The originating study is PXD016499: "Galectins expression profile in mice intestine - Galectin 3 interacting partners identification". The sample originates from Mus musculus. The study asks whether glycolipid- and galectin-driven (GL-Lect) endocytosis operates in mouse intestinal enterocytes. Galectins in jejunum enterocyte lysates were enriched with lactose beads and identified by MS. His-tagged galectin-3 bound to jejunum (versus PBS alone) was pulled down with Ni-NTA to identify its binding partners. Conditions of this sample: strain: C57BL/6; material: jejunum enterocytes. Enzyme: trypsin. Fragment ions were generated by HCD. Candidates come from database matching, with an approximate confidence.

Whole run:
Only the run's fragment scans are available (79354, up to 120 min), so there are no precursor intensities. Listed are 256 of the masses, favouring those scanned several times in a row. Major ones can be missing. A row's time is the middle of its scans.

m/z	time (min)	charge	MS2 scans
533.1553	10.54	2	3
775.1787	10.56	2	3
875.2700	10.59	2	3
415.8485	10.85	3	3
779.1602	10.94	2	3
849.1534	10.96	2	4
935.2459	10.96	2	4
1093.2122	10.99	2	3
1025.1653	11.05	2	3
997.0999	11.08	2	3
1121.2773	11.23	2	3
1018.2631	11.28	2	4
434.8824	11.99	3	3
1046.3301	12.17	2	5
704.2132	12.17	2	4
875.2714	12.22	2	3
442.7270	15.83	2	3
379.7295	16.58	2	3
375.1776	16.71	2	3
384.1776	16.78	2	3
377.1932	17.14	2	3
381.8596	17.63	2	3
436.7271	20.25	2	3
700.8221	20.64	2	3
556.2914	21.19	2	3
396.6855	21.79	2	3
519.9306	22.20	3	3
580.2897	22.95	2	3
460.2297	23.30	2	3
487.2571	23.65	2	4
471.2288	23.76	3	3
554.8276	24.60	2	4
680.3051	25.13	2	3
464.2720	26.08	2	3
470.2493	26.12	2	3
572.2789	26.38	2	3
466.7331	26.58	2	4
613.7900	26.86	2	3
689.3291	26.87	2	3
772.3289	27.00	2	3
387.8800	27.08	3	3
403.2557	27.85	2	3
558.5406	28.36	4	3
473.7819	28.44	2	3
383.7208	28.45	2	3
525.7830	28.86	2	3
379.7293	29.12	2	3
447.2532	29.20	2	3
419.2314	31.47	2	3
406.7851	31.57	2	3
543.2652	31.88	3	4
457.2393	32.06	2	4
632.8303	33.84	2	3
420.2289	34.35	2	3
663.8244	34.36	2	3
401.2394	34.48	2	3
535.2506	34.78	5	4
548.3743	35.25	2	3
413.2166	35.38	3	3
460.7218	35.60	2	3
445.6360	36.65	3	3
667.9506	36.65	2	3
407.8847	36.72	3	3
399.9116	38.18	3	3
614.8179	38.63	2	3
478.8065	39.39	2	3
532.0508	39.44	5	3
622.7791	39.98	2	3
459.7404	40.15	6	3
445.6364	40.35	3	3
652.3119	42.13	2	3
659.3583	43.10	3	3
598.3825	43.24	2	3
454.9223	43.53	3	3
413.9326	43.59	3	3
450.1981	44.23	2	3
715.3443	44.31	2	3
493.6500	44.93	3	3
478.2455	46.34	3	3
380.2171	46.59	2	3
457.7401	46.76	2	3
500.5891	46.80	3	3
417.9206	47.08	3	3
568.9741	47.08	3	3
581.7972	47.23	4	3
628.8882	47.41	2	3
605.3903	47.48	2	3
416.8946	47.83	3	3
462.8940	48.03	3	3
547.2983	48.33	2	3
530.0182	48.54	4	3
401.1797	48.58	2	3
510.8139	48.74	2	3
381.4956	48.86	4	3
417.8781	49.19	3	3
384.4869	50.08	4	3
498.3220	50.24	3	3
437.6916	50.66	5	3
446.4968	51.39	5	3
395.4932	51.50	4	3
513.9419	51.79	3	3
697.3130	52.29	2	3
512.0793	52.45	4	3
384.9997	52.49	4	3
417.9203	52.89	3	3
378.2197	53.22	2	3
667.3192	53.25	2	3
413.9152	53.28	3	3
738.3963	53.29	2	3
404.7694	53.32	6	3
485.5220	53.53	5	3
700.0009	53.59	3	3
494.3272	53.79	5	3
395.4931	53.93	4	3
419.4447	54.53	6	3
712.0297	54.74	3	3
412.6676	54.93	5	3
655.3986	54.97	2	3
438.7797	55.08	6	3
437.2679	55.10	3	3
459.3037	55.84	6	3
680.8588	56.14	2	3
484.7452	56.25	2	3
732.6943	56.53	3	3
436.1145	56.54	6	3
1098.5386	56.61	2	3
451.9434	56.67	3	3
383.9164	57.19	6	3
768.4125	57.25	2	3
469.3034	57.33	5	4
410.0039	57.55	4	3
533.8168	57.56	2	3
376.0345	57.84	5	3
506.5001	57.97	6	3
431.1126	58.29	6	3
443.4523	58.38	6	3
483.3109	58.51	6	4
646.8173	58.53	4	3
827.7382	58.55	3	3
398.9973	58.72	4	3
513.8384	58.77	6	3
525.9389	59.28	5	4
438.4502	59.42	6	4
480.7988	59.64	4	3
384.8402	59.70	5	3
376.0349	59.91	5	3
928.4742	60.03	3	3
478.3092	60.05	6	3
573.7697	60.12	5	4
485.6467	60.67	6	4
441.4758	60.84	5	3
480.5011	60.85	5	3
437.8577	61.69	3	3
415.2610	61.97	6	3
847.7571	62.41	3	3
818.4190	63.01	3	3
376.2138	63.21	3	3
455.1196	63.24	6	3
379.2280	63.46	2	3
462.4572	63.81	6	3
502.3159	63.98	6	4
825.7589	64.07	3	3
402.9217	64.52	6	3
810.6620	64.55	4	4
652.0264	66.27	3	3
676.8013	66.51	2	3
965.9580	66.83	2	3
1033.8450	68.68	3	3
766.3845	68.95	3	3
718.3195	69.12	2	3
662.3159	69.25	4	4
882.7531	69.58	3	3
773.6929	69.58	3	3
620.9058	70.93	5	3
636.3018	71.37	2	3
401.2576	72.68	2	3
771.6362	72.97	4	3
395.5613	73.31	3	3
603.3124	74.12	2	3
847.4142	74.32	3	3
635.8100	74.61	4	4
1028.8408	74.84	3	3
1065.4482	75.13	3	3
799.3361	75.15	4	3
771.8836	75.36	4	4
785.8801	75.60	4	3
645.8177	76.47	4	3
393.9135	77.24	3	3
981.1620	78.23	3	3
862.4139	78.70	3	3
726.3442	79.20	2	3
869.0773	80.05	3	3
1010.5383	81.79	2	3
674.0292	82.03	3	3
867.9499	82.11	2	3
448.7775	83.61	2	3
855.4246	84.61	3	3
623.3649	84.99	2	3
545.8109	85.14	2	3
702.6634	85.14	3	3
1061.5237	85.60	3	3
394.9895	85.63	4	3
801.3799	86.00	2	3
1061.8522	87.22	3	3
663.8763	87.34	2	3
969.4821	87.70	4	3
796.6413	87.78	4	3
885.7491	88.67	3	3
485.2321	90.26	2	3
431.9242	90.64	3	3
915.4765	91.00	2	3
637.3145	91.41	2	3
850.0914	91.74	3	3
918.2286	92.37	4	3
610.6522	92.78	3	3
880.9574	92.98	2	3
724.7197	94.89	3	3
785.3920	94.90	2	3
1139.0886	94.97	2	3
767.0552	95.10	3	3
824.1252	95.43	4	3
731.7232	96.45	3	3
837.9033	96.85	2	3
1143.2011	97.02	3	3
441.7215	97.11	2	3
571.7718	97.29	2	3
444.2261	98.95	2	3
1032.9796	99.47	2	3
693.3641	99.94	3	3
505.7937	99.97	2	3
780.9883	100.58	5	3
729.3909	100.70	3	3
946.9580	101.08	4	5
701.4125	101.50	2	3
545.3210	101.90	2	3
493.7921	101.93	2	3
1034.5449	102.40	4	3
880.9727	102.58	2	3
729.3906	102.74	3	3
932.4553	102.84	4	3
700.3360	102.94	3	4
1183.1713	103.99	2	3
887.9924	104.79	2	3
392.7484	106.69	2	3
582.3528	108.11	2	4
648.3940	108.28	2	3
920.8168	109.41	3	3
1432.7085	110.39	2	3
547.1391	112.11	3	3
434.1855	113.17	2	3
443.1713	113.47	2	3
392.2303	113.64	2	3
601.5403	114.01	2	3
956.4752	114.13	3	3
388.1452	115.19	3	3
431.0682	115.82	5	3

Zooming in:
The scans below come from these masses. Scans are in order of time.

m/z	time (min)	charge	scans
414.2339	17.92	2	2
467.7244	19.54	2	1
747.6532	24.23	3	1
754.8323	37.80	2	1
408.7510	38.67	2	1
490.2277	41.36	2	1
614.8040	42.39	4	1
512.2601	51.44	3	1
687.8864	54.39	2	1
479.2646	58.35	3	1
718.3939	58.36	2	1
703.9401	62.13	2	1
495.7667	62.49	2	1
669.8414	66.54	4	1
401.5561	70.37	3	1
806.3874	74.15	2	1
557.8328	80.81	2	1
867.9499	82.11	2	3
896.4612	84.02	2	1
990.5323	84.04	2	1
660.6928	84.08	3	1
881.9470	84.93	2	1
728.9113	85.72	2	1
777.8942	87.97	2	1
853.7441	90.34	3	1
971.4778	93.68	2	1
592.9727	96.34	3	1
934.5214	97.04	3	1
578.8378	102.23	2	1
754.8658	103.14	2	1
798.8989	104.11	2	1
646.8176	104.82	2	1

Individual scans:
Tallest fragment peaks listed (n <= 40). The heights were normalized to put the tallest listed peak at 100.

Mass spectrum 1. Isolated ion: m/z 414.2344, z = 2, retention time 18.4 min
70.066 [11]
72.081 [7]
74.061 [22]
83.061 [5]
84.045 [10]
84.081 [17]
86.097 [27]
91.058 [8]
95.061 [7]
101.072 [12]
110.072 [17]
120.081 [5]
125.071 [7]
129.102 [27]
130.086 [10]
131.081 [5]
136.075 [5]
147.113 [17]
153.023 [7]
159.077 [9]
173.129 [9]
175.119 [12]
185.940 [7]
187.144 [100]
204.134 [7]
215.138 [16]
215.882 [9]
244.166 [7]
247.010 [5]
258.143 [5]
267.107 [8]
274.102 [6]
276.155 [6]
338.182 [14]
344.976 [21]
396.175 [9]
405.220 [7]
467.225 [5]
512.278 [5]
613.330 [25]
Labelled peaks: 147.11: y1+, 276.16: y2+, 512.28: y4+, 613.33: y5+, 215.14: b2+, 129.10: y1-H2O+, 130.09: y1-NH3+, 258.14: y2-H2O+, 74.06: a1+, 187.14: a2+, 267.11: int HE, 338.18: int TVH, 467.23: int TVHE, 72.08: Imm-V, 84.05: Imm-E-H2O, 84.08: Imm-K-NH3, 86.10: Imm-L/I, 110.07: Imm-H
Leading candidate: TLTVHEK
P(correct): 65%

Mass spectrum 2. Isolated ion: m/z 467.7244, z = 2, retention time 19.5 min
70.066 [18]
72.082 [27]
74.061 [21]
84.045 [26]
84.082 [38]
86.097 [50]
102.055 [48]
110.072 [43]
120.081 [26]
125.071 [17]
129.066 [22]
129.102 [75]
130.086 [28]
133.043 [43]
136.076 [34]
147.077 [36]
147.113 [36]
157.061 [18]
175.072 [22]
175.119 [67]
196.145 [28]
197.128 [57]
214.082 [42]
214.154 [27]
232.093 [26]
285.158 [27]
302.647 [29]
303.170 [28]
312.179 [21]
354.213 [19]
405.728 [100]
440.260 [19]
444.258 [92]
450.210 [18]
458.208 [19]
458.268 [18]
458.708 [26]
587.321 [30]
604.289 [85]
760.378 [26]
Labelled peaks: 175.12: y1+, 444.26: y4+, 604.29: y5+, 302.65: y5++, 760.38: y7+, 175.07: b2+, 232.09: b3+, 157.06: b2-H2O+, 214.08: b3-H2O+, 147.08: a2+, 70.07: Imm-P, 72.08: Imm-V, 74.06: Imm-T, 133.04: Imm-C(cam)
Leading candidate: SSGVC(+57.02)PATR
P(correct): 99%

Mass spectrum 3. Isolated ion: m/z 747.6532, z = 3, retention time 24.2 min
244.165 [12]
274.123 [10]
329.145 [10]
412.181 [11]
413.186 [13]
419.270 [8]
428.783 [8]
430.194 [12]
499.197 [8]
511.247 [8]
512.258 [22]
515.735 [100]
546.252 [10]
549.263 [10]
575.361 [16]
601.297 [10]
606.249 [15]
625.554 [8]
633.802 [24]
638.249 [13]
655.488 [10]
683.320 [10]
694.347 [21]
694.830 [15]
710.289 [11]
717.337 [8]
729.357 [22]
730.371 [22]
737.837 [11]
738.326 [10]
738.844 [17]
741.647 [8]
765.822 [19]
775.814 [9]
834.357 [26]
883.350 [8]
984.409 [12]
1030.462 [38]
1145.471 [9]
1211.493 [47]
Labelled peaks: 244.17: y2+, 1030.46: y8+, 515.74: y8++, 1145.47: y9+, 765.82: y13++, 834.36: y14++, 984.41: y16++, 274.12: b2+, 883.35: b7+, 499.20: b8++, 1211.49: b10+, 606.25: b10++, 710.29: b12-H2O++, 741.65: p-H2O+++, 329.15: int DNV
Leading candidate: IC(+57.02)YHHGDNVDPEERDC(+57.02)PK
P(correct): 90%

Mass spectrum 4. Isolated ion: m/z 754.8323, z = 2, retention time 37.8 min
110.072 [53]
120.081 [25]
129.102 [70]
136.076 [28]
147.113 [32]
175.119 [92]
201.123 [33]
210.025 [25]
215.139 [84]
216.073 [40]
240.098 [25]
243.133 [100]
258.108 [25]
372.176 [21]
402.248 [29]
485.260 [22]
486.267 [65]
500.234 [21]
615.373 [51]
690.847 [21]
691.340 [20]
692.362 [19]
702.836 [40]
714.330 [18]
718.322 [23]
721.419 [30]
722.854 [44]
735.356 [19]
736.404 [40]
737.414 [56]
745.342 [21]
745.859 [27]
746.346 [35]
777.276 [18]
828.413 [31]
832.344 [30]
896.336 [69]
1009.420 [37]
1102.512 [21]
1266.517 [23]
Labelled peaks: 896.34: y8+, 1009.42: y9+, 1266.52: y11+, 243.13: b2+, 372.18: b3+, 500.23: b4+, 1102.51: b9+, 832.34: y8-CH4SO+, 215.14: a2+
Leading candidate: LEEQLGRM(+15.99)EN(+0.98)GDT
P(correct): 60%

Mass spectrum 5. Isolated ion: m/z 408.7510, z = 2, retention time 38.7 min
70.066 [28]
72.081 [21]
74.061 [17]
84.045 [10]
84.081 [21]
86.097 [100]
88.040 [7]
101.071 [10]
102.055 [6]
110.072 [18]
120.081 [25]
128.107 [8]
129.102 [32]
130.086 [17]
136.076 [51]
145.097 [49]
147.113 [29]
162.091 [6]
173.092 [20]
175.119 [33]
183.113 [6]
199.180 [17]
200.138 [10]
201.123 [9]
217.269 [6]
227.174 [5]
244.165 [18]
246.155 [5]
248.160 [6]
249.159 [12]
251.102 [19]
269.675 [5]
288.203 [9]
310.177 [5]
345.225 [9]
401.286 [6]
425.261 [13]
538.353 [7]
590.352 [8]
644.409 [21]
Labelled peaks: 175.12: y1+, 288.20: y2+, 401.29: y3+, 644.41: y6+, 173.09: b2+, 74.06: a1+, 145.10: a2+, 72.08: Imm-V, 86.10: Imm-L/I
Leading candidate: TAGSVLLR
P(correct): 98%

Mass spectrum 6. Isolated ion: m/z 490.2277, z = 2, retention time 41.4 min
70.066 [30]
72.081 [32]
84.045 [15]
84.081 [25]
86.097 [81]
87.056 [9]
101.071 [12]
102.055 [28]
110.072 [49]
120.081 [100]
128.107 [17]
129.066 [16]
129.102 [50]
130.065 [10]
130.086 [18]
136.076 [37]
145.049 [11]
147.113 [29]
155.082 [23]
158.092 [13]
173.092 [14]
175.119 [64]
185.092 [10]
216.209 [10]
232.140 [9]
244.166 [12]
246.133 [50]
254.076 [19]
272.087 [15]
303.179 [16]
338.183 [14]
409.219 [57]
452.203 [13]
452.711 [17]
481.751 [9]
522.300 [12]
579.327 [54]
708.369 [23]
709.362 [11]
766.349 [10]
Labelled peaks: 175.12: y1+, 338.18: y2+, 409.22: y3+, 522.30: y4+, 579.33: y5+, 708.37: y6+, 272.09: b2+, 158.09: y1-NH3+, 254.08: b2-H2O+, 129.07: a1+, 84.05: Imm-E-H2O, 86.10: Imm-L/I, 87.06: Imm-N, 102.06: Imm-E, 136.08: Imm-Y
Leading candidate: (+42.01)-NDEGIAYR
P(correct): 85%

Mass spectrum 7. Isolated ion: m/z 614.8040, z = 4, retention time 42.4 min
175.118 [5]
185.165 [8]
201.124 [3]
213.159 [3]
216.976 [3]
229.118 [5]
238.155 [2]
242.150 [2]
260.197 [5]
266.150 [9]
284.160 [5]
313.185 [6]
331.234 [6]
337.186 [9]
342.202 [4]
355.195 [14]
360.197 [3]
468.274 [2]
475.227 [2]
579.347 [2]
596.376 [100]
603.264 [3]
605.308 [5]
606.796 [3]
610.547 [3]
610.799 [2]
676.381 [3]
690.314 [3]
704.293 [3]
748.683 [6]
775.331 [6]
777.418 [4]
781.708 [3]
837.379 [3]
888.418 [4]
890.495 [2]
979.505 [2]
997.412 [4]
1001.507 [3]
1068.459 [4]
Labelled peaks: 175.12: y1+, 360.20: y3+, 475.23: y4+, 690.31: y6+, 837.38: y7+, 997.41: y8+, 1068.46: y9+, 603.26: y10++, 748.68: y19+++, 781.71: y20+++, 213.16: b2+, 185.17: a2+, 610.55: p-NH3++++, 610.80: p-NH3++++ isotope
Leading candidate: LVVRPHTDAVYHAC(+57.02)FSQDGQR
P(correct): 99%

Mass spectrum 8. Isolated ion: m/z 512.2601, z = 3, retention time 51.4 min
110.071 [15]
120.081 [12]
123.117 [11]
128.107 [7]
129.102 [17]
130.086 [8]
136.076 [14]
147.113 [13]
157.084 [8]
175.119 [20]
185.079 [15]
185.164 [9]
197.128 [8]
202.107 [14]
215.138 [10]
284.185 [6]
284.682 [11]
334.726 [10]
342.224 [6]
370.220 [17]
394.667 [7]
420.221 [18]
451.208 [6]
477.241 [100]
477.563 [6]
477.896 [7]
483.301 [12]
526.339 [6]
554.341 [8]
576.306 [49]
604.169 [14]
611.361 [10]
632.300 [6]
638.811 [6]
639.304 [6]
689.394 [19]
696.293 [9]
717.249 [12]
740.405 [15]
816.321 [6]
Labelled peaks: 147.11: y1+, 420.22: y3+, 696.29: y5+, 370.22: b3+, 483.30: b4+, 554.34: b5+, 611.36: b6+, 740.41: b7+, 129.10: y1-H2O+, 130.09: y1-NH3+, 632.30: y5-CH4SO+, 342.22: a3+
Leading candidate: RNVLAGEVEM(+15.99)SWK
P(correct): 99%

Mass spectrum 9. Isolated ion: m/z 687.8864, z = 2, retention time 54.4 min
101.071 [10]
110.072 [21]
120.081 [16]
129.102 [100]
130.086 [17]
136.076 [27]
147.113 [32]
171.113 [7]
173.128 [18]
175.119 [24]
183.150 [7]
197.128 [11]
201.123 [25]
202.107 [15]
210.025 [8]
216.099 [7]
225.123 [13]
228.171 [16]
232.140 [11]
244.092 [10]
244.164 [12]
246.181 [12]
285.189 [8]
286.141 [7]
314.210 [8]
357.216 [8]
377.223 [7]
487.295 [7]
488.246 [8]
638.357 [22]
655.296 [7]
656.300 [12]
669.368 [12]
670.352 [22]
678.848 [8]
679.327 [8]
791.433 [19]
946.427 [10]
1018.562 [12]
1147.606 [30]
Labelled peaks: 147.11: y1+, 246.18: y2+, 377.22: y3+, 791.43: y7+, 1018.56: y9+, 1147.61: y10+, 638.36: y11++, 228.17: b2+, 357.22: b3+, 129.10: y1-H2O+, 130.09: y1-NH3+
Leading candidate: VKENLTALEMVK
P(correct): 99%

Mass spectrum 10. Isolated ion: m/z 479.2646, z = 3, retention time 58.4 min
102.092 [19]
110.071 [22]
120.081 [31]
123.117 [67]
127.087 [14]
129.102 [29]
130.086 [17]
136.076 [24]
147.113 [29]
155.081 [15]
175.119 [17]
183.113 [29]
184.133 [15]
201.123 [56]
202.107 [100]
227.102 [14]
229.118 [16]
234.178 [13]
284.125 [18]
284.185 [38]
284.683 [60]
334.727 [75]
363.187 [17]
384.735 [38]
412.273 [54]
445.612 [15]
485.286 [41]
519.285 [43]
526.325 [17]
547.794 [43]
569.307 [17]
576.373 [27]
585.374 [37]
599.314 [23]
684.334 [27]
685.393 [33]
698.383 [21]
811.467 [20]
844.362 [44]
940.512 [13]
Labelled peaks: 147.11: y1+, 363.19: y3+, 599.31: y5+, 698.38: y6+, 811.47: y7+, 940.51: y8+, 519.29: y9++, 547.79: y10++, 229.12: b2+, 129.10: y1-H2O+, 130.09: y1-NH3+, 201.12: a2+, 284.13: int GPE, 110.07: Imm-H
Leading candidate: EVLGPELVHVSEK
P(correct): 99%

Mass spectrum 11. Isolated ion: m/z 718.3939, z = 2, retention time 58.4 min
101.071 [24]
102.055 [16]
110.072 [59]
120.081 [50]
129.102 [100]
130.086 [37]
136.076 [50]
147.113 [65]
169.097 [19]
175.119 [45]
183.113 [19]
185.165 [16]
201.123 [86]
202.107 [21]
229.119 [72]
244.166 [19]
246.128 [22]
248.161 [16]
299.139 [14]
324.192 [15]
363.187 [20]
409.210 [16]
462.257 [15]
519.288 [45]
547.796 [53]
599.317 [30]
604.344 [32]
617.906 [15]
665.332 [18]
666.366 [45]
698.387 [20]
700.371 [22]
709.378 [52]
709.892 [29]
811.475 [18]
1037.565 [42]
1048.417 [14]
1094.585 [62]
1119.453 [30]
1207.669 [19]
Same neutral mass as scan 10, in a different charge state and at about the same time. Shared peaks include scan 10's b2+, y1+, y3+, y5+, y6+, y7+, y9++ and y10++.
Labelled peaks: 147.11: y1+, 363.19: y3+, 462.26: y4+, 599.32: y5+, 698.39: y6+, 811.48: y7+, 1037.57: y9+, 519.29: y9++, 1094.59: y10+, 547.80: y10++, 1207.67: y11+, 604.34: y11++, 229.12: b2+, 129.10: y1-H2O+, 130.09: y1-NH3+, 324.19: b3-H2O+, 102.06: a1+, 201.12: a2+, 110.07: Imm-H
Leading candidate: EVLGPELVHVSEK
P(correct): 99%

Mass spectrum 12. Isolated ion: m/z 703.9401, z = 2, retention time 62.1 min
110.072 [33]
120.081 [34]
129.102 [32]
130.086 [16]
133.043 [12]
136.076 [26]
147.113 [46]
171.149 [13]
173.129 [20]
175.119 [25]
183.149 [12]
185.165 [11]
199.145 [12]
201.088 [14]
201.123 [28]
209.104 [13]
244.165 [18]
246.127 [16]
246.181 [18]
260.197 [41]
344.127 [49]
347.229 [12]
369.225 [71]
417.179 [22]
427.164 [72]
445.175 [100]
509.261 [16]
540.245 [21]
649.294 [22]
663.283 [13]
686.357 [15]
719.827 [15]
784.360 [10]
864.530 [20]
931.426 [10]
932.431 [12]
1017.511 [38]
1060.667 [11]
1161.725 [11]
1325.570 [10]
Labelled peaks: 147.11: y1+, 246.18: y2+, 347.23: y3+, 199.15: b2+, 864.53: b8+, 129.10: y1-H2O+, 130.09: y1-NH3+, 171.15: a2+
Leading candidate: VVEIRPGLPVTVK
P(correct): 90%

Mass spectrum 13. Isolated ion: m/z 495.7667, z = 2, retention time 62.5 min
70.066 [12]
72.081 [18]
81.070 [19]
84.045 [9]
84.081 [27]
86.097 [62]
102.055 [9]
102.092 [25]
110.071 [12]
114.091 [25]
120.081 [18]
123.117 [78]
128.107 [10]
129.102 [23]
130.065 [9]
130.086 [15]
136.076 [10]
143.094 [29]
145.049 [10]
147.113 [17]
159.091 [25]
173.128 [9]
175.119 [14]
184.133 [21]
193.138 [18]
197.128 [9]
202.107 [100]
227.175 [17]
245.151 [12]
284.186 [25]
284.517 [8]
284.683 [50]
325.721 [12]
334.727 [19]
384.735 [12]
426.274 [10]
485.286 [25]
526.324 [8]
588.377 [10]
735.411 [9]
Labelled peaks: 147.11: y1+, 588.38: y5+, 129.10: y1-H2O+, 130.09: y1-NH3+, 102.06: a1+, 84.05: Imm-E-H2O, 84.08: Imm-K-NH3, 86.10: Imm-L/I, 159.09: Imm-W
Leading candidate: ESWSLLQK
P(correct): 90%

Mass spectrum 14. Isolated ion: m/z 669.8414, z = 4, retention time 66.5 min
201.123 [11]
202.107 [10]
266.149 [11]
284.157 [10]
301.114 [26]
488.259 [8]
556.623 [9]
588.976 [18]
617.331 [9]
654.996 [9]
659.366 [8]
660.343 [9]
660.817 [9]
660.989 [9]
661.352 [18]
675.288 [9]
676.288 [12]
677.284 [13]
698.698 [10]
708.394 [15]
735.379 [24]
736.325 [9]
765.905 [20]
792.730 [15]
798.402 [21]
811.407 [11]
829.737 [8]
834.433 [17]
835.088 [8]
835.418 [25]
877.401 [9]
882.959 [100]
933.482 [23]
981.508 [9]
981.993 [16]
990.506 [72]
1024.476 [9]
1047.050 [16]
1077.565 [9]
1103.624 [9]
Labelled peaks: 488.26: y7++, 708.39: y11++, 765.91: y12++, 834.43: y13++, 556.62: y13+++, 882.96: y14++, 588.98: y14+++, 933.48: y15++, 990.51: y16++, 1047.05: y17++, 798.40: y20+++, 284.16: b2+, 981.51: y16-H2O++, 981.99: y16-NH3++, 266.15: b2-H2O+, 301.11: int QGD
Leading candidate: (+42.01)-LQGDQINTPHDVLVEYQQRPQR
P(correct): 35%

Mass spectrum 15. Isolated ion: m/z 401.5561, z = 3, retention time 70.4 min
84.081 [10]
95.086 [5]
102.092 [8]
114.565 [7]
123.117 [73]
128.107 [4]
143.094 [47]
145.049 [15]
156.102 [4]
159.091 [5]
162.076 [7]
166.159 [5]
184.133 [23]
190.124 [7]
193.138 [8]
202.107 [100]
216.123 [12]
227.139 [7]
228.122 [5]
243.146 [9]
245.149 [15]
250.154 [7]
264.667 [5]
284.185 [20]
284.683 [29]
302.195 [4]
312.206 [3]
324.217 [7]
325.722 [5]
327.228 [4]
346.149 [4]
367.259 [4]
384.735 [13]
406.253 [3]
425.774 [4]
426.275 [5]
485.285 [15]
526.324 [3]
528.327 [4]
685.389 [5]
Labelled peaks: nothing assigned
Leading candidate: unassigned

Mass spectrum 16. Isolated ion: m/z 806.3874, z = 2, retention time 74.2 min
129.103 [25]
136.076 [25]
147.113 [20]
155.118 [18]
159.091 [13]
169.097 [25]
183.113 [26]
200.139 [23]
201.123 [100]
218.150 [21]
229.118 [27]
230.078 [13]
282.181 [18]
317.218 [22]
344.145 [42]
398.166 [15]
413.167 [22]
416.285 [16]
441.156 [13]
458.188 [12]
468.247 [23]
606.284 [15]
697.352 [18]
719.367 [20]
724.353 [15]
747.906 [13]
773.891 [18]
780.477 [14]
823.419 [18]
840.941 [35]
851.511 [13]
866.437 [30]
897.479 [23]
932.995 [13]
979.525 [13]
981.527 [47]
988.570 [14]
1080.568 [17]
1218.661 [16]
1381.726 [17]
Labelled peaks: 606.28: y5+, 719.37: y6+, 866.44: y7+, 979.53: y8+, 1080.57: y9+, 697.35: y12++
Leading candidate: MSPSETLFLESTNR
P(correct): 90%

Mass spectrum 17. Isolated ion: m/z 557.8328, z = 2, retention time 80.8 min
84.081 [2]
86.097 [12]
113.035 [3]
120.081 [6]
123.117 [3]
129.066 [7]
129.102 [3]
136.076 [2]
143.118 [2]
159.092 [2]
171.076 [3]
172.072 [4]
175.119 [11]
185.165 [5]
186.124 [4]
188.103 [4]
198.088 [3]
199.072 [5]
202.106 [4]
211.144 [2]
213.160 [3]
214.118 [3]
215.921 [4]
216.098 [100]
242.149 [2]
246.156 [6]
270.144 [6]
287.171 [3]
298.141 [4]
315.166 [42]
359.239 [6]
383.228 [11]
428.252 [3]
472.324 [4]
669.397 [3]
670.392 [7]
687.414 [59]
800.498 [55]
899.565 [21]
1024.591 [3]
Labelled peaks: 175.12: y1+, 246.16: y2+, 359.24: y3+, 472.32: y4+, 687.41: y6+, 800.50: y7+, 899.57: y8+, 216.10: b2+, 315.17: b3+, 428.25: b4+, 669.40: y6-H2O+, 670.39: y6-NH3+, 198.09: b2-H2O+, 199.07: b2-NH3+, 298.14: b3-NH3+, 188.10: a2+, 287.17: a3+, 185.17: int VI-CO, 186.12: int NV-CO, 213.16: int VI, 214.12: int NV, 242.15: int IQ, 86.10: Imm-L/I
Leading candidate: TNVIQSLLAR
P(correct): 99%

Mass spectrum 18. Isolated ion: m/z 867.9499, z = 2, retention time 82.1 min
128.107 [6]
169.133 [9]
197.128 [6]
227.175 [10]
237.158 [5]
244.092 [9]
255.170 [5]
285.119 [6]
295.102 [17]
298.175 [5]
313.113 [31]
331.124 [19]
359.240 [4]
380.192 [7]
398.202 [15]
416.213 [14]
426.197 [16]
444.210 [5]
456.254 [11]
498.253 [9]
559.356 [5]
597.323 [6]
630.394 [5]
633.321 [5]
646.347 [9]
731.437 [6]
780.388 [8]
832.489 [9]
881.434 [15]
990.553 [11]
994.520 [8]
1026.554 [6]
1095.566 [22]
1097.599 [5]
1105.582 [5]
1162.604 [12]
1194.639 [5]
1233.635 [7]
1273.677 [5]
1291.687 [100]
Labelled peaks: 633.32: y6+, 780.39: y7+, 881.43: y8+, 994.52: y9+, 1095.57: y10+, 1194.64: y11+, 1291.69: y12+, 646.35: y12++, 244.09: b3+, 331.12: b4+, 444.21: b5+, 1273.68: y12-H2O+, 313.11: b4-H2O+, 426.20: b5-H2O+, 416.21: a5+, 169.13: int PV-CO, 197.13: int PV, 298.18: int SIP
Leading candidate: EGGSIPVTLTFQEATGK
P(correct): 99%

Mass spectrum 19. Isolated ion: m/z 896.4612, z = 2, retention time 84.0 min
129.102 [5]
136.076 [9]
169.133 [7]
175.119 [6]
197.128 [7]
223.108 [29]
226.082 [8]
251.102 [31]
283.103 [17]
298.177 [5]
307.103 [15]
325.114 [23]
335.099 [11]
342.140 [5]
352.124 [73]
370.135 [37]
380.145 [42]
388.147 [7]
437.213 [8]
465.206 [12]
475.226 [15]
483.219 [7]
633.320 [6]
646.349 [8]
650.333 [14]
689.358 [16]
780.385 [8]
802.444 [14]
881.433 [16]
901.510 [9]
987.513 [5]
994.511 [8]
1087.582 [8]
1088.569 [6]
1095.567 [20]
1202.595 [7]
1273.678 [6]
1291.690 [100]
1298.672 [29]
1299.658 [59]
Labelled peaks: 633.32: y6+, 780.39: y7+, 881.43: y8+, 994.51: y9+, 1095.57: y10+, 1291.69: y12+, 646.35: y12++, 388.15: b4+, 129.10: y1-H2O+, 1273.68: y12-H2O+, 226.08: b2-H2O+, 283.10: b3-H2O+, 370.14: b4-H2O+, 483.22: b5-H2O+, 298.18: int SIP
Leading candidate: E(+57.02)GGSIPVTLTFQEATGK
P(correct): 25%
Runners-up: (+57.02)-EGGSIPVTLTFQEATGK (10%)

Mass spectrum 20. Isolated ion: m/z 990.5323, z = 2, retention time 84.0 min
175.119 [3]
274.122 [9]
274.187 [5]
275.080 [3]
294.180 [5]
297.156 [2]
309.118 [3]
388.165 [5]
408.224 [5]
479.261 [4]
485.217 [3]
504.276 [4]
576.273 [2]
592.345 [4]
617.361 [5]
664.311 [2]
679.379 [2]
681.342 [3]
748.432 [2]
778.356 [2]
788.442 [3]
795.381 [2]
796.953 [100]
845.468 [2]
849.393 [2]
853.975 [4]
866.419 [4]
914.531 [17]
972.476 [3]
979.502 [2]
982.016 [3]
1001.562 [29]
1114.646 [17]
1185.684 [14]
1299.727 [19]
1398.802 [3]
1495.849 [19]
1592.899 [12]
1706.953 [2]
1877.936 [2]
Labelled peaks: 175.12: y1+, 274.19: y2+, 504.28: y4+, 617.36: y5+, 914.53: y8+, 1001.56: y9+, 1114.65: y10+, 1185.68: y11+, 1299.73: y12+, 1398.80: y13+, 1495.85: y14+, 748.43: y14++, 1592.90: y15+, 796.95: y15++, 1706.95: y16+, 853.98: y16++, 274.12: b2+, 388.17: b3+, 485.22: b4+, 681.34: b6+, 795.38: b7+, 866.42: b8+, 979.50: b9+, 788.44: y15-NH3++, 845.47: y16-NH3++, 664.31: b6-NH3+, 778.36: b7-NH3+, 849.39: b8-NH3+, 982.02: p-NH3++, 275.08: int C(+57.02)N, 294.18: int PPV, 408.22: int NPPV, 479.26: int PPVNA, 592.35: int PPVNAI
Leading candidate: LC(+57.02)NPPVNAISPTVITEVR
P(correct): 99%

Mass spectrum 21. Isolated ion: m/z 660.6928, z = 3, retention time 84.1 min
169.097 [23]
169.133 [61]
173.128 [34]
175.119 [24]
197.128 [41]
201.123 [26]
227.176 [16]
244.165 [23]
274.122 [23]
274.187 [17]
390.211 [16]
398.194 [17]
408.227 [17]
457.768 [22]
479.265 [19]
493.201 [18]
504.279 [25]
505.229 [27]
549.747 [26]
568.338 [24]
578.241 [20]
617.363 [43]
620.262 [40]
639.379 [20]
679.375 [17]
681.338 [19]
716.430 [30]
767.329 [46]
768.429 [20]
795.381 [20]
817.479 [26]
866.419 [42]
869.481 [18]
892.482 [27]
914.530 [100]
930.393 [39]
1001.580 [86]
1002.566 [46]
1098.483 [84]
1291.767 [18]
The same neutral mass as scan 20, at another charge and at about the same time. Recurring here: scan 20's b6+, b7+, b8+, y1+, y2+, y4+, y5+ and y8+.
Labelled peaks: 175.12: y1+, 274.19: y2+, 504.28: y4+, 617.36: y5+, 716.43: y6+, 817.48: y7+, 914.53: y8+, 457.77: y8++, 274.12: b2+, 681.34: b6+, 795.38: b7+, 866.42: b8+, 408.23: int NPPV
Leading candidate: LC(+57.02)NPPVNAISPTVITEVR
P(correct): 99%

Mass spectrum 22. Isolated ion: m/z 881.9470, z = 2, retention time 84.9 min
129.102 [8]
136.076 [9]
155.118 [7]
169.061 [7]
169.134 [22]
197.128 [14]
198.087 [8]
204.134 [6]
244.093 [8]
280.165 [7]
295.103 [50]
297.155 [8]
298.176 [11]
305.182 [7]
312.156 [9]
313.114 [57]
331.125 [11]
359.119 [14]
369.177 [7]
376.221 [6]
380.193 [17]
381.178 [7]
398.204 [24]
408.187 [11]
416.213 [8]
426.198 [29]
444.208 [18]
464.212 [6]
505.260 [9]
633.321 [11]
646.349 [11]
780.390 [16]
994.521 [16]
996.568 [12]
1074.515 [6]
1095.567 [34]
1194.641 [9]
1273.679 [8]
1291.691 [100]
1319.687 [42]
Labelled peaks: nothing assigned
Leading candidate: none found

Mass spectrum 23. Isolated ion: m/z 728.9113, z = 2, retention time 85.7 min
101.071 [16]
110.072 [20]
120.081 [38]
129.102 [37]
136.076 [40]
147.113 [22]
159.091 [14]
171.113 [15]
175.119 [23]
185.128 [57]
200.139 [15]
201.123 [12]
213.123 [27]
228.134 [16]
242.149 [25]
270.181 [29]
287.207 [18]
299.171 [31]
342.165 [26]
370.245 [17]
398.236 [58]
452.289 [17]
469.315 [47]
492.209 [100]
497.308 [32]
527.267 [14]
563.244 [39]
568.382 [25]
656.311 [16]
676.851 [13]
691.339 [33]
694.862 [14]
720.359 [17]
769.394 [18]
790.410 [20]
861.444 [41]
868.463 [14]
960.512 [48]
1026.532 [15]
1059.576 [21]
Labelled peaks: 492.21: y5+, 563.24: y6+, 691.34: y7+, 790.41: y8+, 861.44: y9+, 960.51: y10+, 1059.58: y11+, 270.18: b3+, 398.24: b4+, 497.31: b5+, 129.10: a2+, 370.25: a4+, 469.32: a5+, 171.11: int GL, 200.14: int KA, 228.13: int QV, 242.15: int LQ, 299.17: int GLQ, 101.07: Imm-Q, 120.08: Imm-F
Leading candidate: VGLQVVAVKAPGFGD
P(correct): 99%

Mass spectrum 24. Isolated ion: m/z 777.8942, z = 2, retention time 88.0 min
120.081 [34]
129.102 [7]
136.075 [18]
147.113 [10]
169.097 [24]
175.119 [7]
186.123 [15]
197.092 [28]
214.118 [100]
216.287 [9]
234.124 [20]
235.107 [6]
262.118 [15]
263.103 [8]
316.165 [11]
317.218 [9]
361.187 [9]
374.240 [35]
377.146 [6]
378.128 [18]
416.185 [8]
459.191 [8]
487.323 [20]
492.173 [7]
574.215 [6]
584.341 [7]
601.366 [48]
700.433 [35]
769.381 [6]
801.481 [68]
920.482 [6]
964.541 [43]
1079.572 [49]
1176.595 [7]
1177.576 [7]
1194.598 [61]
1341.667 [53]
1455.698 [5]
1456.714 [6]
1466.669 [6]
Labelled peaks: 147.11: y1+, 317.22: y3+, 374.24: y4+, 487.32: y5+, 601.37: y6+, 700.43: y7+, 801.48: y8+, 964.54: y9+, 1079.57: y10+, 1194.60: y11+, 1341.67: y12+, 1455.70: y13+, 214.12: b2+, 361.19: b3+, 129.10: y1-H2O+, 584.34: y6-NH3+, 1176.60: y11-H2O+, 1177.58: y11-NH3+, 197.09: b2-NH3+, 459.19: b4-NH3+, 574.22: b5-NH3+, 186.12: a2+, 769.38: p-NH3++, 234.12: int NF-CO, 235.11: int FD-CO, 262.12: int NF, 263.10: int FD, 377.15: int NFD, 378.13: int FDD, 492.17: int NFDD, 120.08: Imm-F, 136.08: Imm-Y, 1456.71: y13+ isotope
Leading candidate: VNFDDYTVNLGGLK
P(correct): 99%

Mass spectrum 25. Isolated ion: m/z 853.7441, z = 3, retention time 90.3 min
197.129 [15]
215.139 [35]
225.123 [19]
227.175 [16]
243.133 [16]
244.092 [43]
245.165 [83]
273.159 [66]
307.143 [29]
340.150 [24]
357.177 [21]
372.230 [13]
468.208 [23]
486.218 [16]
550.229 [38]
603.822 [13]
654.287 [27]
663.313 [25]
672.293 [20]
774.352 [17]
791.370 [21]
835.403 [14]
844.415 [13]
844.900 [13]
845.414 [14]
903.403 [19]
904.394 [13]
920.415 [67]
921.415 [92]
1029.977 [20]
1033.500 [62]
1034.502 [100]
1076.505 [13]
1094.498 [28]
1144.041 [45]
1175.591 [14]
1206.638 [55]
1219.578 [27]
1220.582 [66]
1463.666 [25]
Labelled peaks: 1033.50: y8+, 1175.59: y10+, 1029.98: y18++, 1094.50: y19++, 1144.04: y20++, 273.16: b2+, 372.23: b3+, 245.17: a2+
Leading candidate: (+26.02)-VFVESSETVDHQAAFTDSHLWK
P(correct): 30%

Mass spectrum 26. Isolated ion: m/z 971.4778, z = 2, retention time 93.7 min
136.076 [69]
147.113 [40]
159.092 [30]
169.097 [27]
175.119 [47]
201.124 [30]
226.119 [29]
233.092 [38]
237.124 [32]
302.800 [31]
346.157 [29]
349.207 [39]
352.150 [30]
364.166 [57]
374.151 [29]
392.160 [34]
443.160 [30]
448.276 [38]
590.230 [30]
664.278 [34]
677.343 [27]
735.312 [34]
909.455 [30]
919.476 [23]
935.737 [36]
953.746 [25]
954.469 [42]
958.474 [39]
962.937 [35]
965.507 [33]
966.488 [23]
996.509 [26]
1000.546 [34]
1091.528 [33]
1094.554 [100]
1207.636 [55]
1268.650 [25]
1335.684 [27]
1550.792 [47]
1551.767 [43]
Labelled peaks: 147.11: y1+, 349.21: y3+, 448.28: y4+, 965.51: y9+, 1094.55: y10+, 1207.64: y11+, 1335.68: y12+, 1550.79: y14+, 392.16: b2+, 735.31: b5+, 374.15: b2-H2O+, 590.23: b4-NH3+, 364.17: a2+, 201.12: int TV, 136.08: Imm-Y, 159.09: Imm-W
Leading candidate: (+42.01)-YWSQQIEESTTVVTTK
P(correct): 65%

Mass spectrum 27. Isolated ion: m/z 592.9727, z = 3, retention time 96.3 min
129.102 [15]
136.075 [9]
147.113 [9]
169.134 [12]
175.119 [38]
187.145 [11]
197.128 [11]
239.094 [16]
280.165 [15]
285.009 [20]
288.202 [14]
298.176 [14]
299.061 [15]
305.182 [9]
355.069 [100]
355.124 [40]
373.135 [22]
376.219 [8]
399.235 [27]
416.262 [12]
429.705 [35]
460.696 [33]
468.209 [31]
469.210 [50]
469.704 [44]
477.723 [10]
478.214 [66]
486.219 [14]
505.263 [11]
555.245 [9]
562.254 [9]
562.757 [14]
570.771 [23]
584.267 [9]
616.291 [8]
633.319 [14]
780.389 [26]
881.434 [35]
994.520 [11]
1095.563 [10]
Compared with scan 18, the neutral mass is about 42.01 Da heavier. Shared peaks include scan 18's y6+, y7+, y8+, y9+ and y10+. Shifted by that mass: scan 18's b4+ to 373.14, b5+ to 486.22.
Labelled peaks: 147.11: y1+, 305.18: y3+, 376.22: y4+, 505.26: y5+, 633.32: y6+, 780.39: y7+, 881.43: y8+, 994.52: y9+, 1095.56: y10+, 373.14: b4+, 486.22: b5+, 129.10: y1-H2O+, 616.29: y6-NH3+, 355.12: b4-H2O+, 468.21: b5-H2O+, 280.17: int SIP-H2O, 298.18: int SIP
Leading candidate: (+42.01)-EGGSIPVTLTFQEATGK
P(correct): 85%

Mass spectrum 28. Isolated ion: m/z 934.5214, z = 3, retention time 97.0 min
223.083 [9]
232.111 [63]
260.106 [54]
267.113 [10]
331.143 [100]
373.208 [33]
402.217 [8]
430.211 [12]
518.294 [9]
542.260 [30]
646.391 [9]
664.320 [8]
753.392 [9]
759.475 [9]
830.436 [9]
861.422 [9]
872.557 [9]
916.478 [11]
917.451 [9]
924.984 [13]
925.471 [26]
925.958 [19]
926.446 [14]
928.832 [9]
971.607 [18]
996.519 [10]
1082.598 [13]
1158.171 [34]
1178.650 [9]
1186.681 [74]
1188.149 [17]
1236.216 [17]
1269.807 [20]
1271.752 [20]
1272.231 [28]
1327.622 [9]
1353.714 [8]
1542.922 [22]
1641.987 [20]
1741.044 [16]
Labelled peaks: 518.29: y4+, 646.39: y5+, 759.48: y6+, 872.56: y7+, 971.61: y8+, 1269.81: y11+, 1542.92: y13+, 1641.99: y14+, 1741.04: y15+, 1158.17: y21++, 1186.68: y22++, 1236.22: y23++, 260.11: b2+, 331.14: b3+, 430.21: b4+, 232.11: a2+, 402.22: a4+, 928.83: p-NH3+++
Leading candidate: C(+57.02)VAVGPGGYTVVVC(+57.02)IGQIVLLKDQKK
P(correct): 99%

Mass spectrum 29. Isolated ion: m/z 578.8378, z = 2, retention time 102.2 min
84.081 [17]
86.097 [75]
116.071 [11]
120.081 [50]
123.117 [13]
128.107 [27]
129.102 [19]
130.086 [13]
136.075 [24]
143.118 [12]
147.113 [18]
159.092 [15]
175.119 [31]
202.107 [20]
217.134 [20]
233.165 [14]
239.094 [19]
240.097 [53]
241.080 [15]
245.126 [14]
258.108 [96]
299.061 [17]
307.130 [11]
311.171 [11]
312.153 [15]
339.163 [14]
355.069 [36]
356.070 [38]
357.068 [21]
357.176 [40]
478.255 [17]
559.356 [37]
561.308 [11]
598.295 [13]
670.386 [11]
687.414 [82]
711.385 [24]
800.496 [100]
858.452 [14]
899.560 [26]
Relative to scan 17, this peptide measures about 42.01 Da heavier. Recurring here: scan 17's y1+, y6+, y7+ and y8+. Shifted by that mass: scan 17's b2+ to 258.11, b3+ to 357.18.
Labelled peaks: 175.12: y1+, 559.36: y5+, 687.41: y6+, 800.50: y7+, 899.56: y8+, 258.11: b2+, 357.18: b3+, 670.39: y6-NH3+, 240.10: b2-H2O+, 241.08: b2-NH3+, 339.16: b3-H2O+, 116.07: a1+, 86.10: Imm-L/I
Leading candidate: (+42.01)-TNVIQSLLAR
P(correct): 80%

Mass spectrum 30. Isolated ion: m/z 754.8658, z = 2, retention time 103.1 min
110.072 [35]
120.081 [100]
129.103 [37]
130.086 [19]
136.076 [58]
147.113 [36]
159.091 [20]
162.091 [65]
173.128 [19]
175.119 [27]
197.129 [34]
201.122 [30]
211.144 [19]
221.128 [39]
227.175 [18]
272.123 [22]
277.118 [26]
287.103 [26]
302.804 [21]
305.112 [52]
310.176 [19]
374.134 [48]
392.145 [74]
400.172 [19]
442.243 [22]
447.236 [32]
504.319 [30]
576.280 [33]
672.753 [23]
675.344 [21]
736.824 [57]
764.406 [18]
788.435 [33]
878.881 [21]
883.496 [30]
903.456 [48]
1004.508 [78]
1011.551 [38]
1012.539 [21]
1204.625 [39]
Labelled peaks: 147.11: y1+, 310.18: y2+, 447.24: y3+, 576.28: y4+, 675.34: y5+, 788.44: y6+, 903.46: y7+, 1004.51: y8+, 1204.63: y10+, 305.11: b2+, 392.15: b3+, 129.10: y1-H2O+, 130.09: y1-NH3+, 287.10: b2-H2O+, 374.13: b3-H2O+, 162.09: a1+, 277.12: a2+, 173.13: int SL-CO, 201.12: int SL, 110.07: Imm-H, 120.08: Imm-F, 136.08: Imm-Y
Leading candidate: (+42.01)-FDSLTDLVEHYK
P(correct): 85%

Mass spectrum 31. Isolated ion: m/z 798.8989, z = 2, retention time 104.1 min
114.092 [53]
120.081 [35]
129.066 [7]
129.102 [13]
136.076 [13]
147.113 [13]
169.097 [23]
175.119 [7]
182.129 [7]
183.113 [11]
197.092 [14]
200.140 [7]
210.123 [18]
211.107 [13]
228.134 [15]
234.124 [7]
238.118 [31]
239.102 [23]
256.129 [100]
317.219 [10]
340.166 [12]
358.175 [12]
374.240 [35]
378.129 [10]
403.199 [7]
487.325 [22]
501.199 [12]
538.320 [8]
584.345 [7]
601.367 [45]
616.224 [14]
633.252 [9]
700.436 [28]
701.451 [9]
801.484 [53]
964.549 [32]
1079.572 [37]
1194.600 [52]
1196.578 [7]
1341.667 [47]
Labelled peaks: nothing assigned
Leading candidate: no confident match

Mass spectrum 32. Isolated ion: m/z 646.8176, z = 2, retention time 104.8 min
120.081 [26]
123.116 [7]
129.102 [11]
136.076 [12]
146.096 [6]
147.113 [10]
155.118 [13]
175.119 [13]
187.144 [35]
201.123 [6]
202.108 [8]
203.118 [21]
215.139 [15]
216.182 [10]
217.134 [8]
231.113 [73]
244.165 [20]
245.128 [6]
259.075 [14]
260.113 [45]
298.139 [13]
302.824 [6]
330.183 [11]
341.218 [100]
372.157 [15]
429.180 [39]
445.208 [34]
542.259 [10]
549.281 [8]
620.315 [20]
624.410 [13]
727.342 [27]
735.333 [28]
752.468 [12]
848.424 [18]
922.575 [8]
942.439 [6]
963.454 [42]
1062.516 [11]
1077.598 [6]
Labelled peaks: 175.12: y1+, 549.28: y4+, 620.32: y5+, 735.33: y6+, 848.42: y7+, 963.45: y8+, 1062.52: y9+, 231.11: b2+, 330.18: b3+, 445.21: b4+, 146.10: a1+, 203.12: a2+, 120.08: Imm-F
Leading candidate: (+26.02)-FGVDLDASTWR
P(correct): 85%

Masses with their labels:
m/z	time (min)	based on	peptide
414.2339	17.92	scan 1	TLTVHEK (uncertain)
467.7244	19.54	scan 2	SSGVC(+57.02)PATR
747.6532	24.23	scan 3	IC(+57.02)YHHGDNVDPEERDC(+57.02)PK
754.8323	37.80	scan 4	LEEQLGRM(+15.99)EN(+0.98)GDT (uncertain)
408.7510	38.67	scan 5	TAGSVLLR
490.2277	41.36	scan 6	(+42.01)-NDEGIAYR
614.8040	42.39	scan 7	LVVRPHTDAVYHAC(+57.02)FSQDGQR
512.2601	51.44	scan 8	RNVLAGEVEM(+15.99)SWK
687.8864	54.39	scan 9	VKENLTALEMVK
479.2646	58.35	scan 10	EVLGPELVHVSEK
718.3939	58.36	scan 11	EVLGPELVHVSEK
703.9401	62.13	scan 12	VVEIRPGLPVTVK
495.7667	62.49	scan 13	ESWSLLQK
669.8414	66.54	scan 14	(+42.01)-LQGDQINTPHDVLVEYQQRPQR (only a guess)
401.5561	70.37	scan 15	not assigned
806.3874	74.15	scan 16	MSPSETLFLESTNR
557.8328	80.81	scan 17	TNVIQSLLAR
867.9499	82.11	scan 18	EGGSIPVTLTFQEATGK
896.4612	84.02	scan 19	E(+57.02)GGSIPVTLTFQEATGK (only a guess)
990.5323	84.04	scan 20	LC(+57.02)NPPVNAISPTVITEVR
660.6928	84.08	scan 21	LC(+57.02)NPPVNAISPTVITEVR
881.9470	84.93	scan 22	not assigned
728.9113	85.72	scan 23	VGLQVVAVKAPGFGD
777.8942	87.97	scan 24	VNFDDYTVNLGGLK
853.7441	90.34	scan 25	(+26.02)-VFVESSETVDHQAAFTDSHLWK (only a guess)
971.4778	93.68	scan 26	(+42.01)-YWSQQIEESTTVVTTK (uncertain)
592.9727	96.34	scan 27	(+42.01)-EGGSIPVTLTFQEATGK
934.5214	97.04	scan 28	C(+57.02)VAVGPGGYTVVVC(+57.02)IGQIVLLKDQKK
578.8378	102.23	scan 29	(+42.01)-TNVIQSLLAR (uncertain)
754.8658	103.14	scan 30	(+42.01)-FDSLTDLVEHYK
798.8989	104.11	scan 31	not assigned
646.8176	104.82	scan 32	(+26.02)-FGVDLDASTWR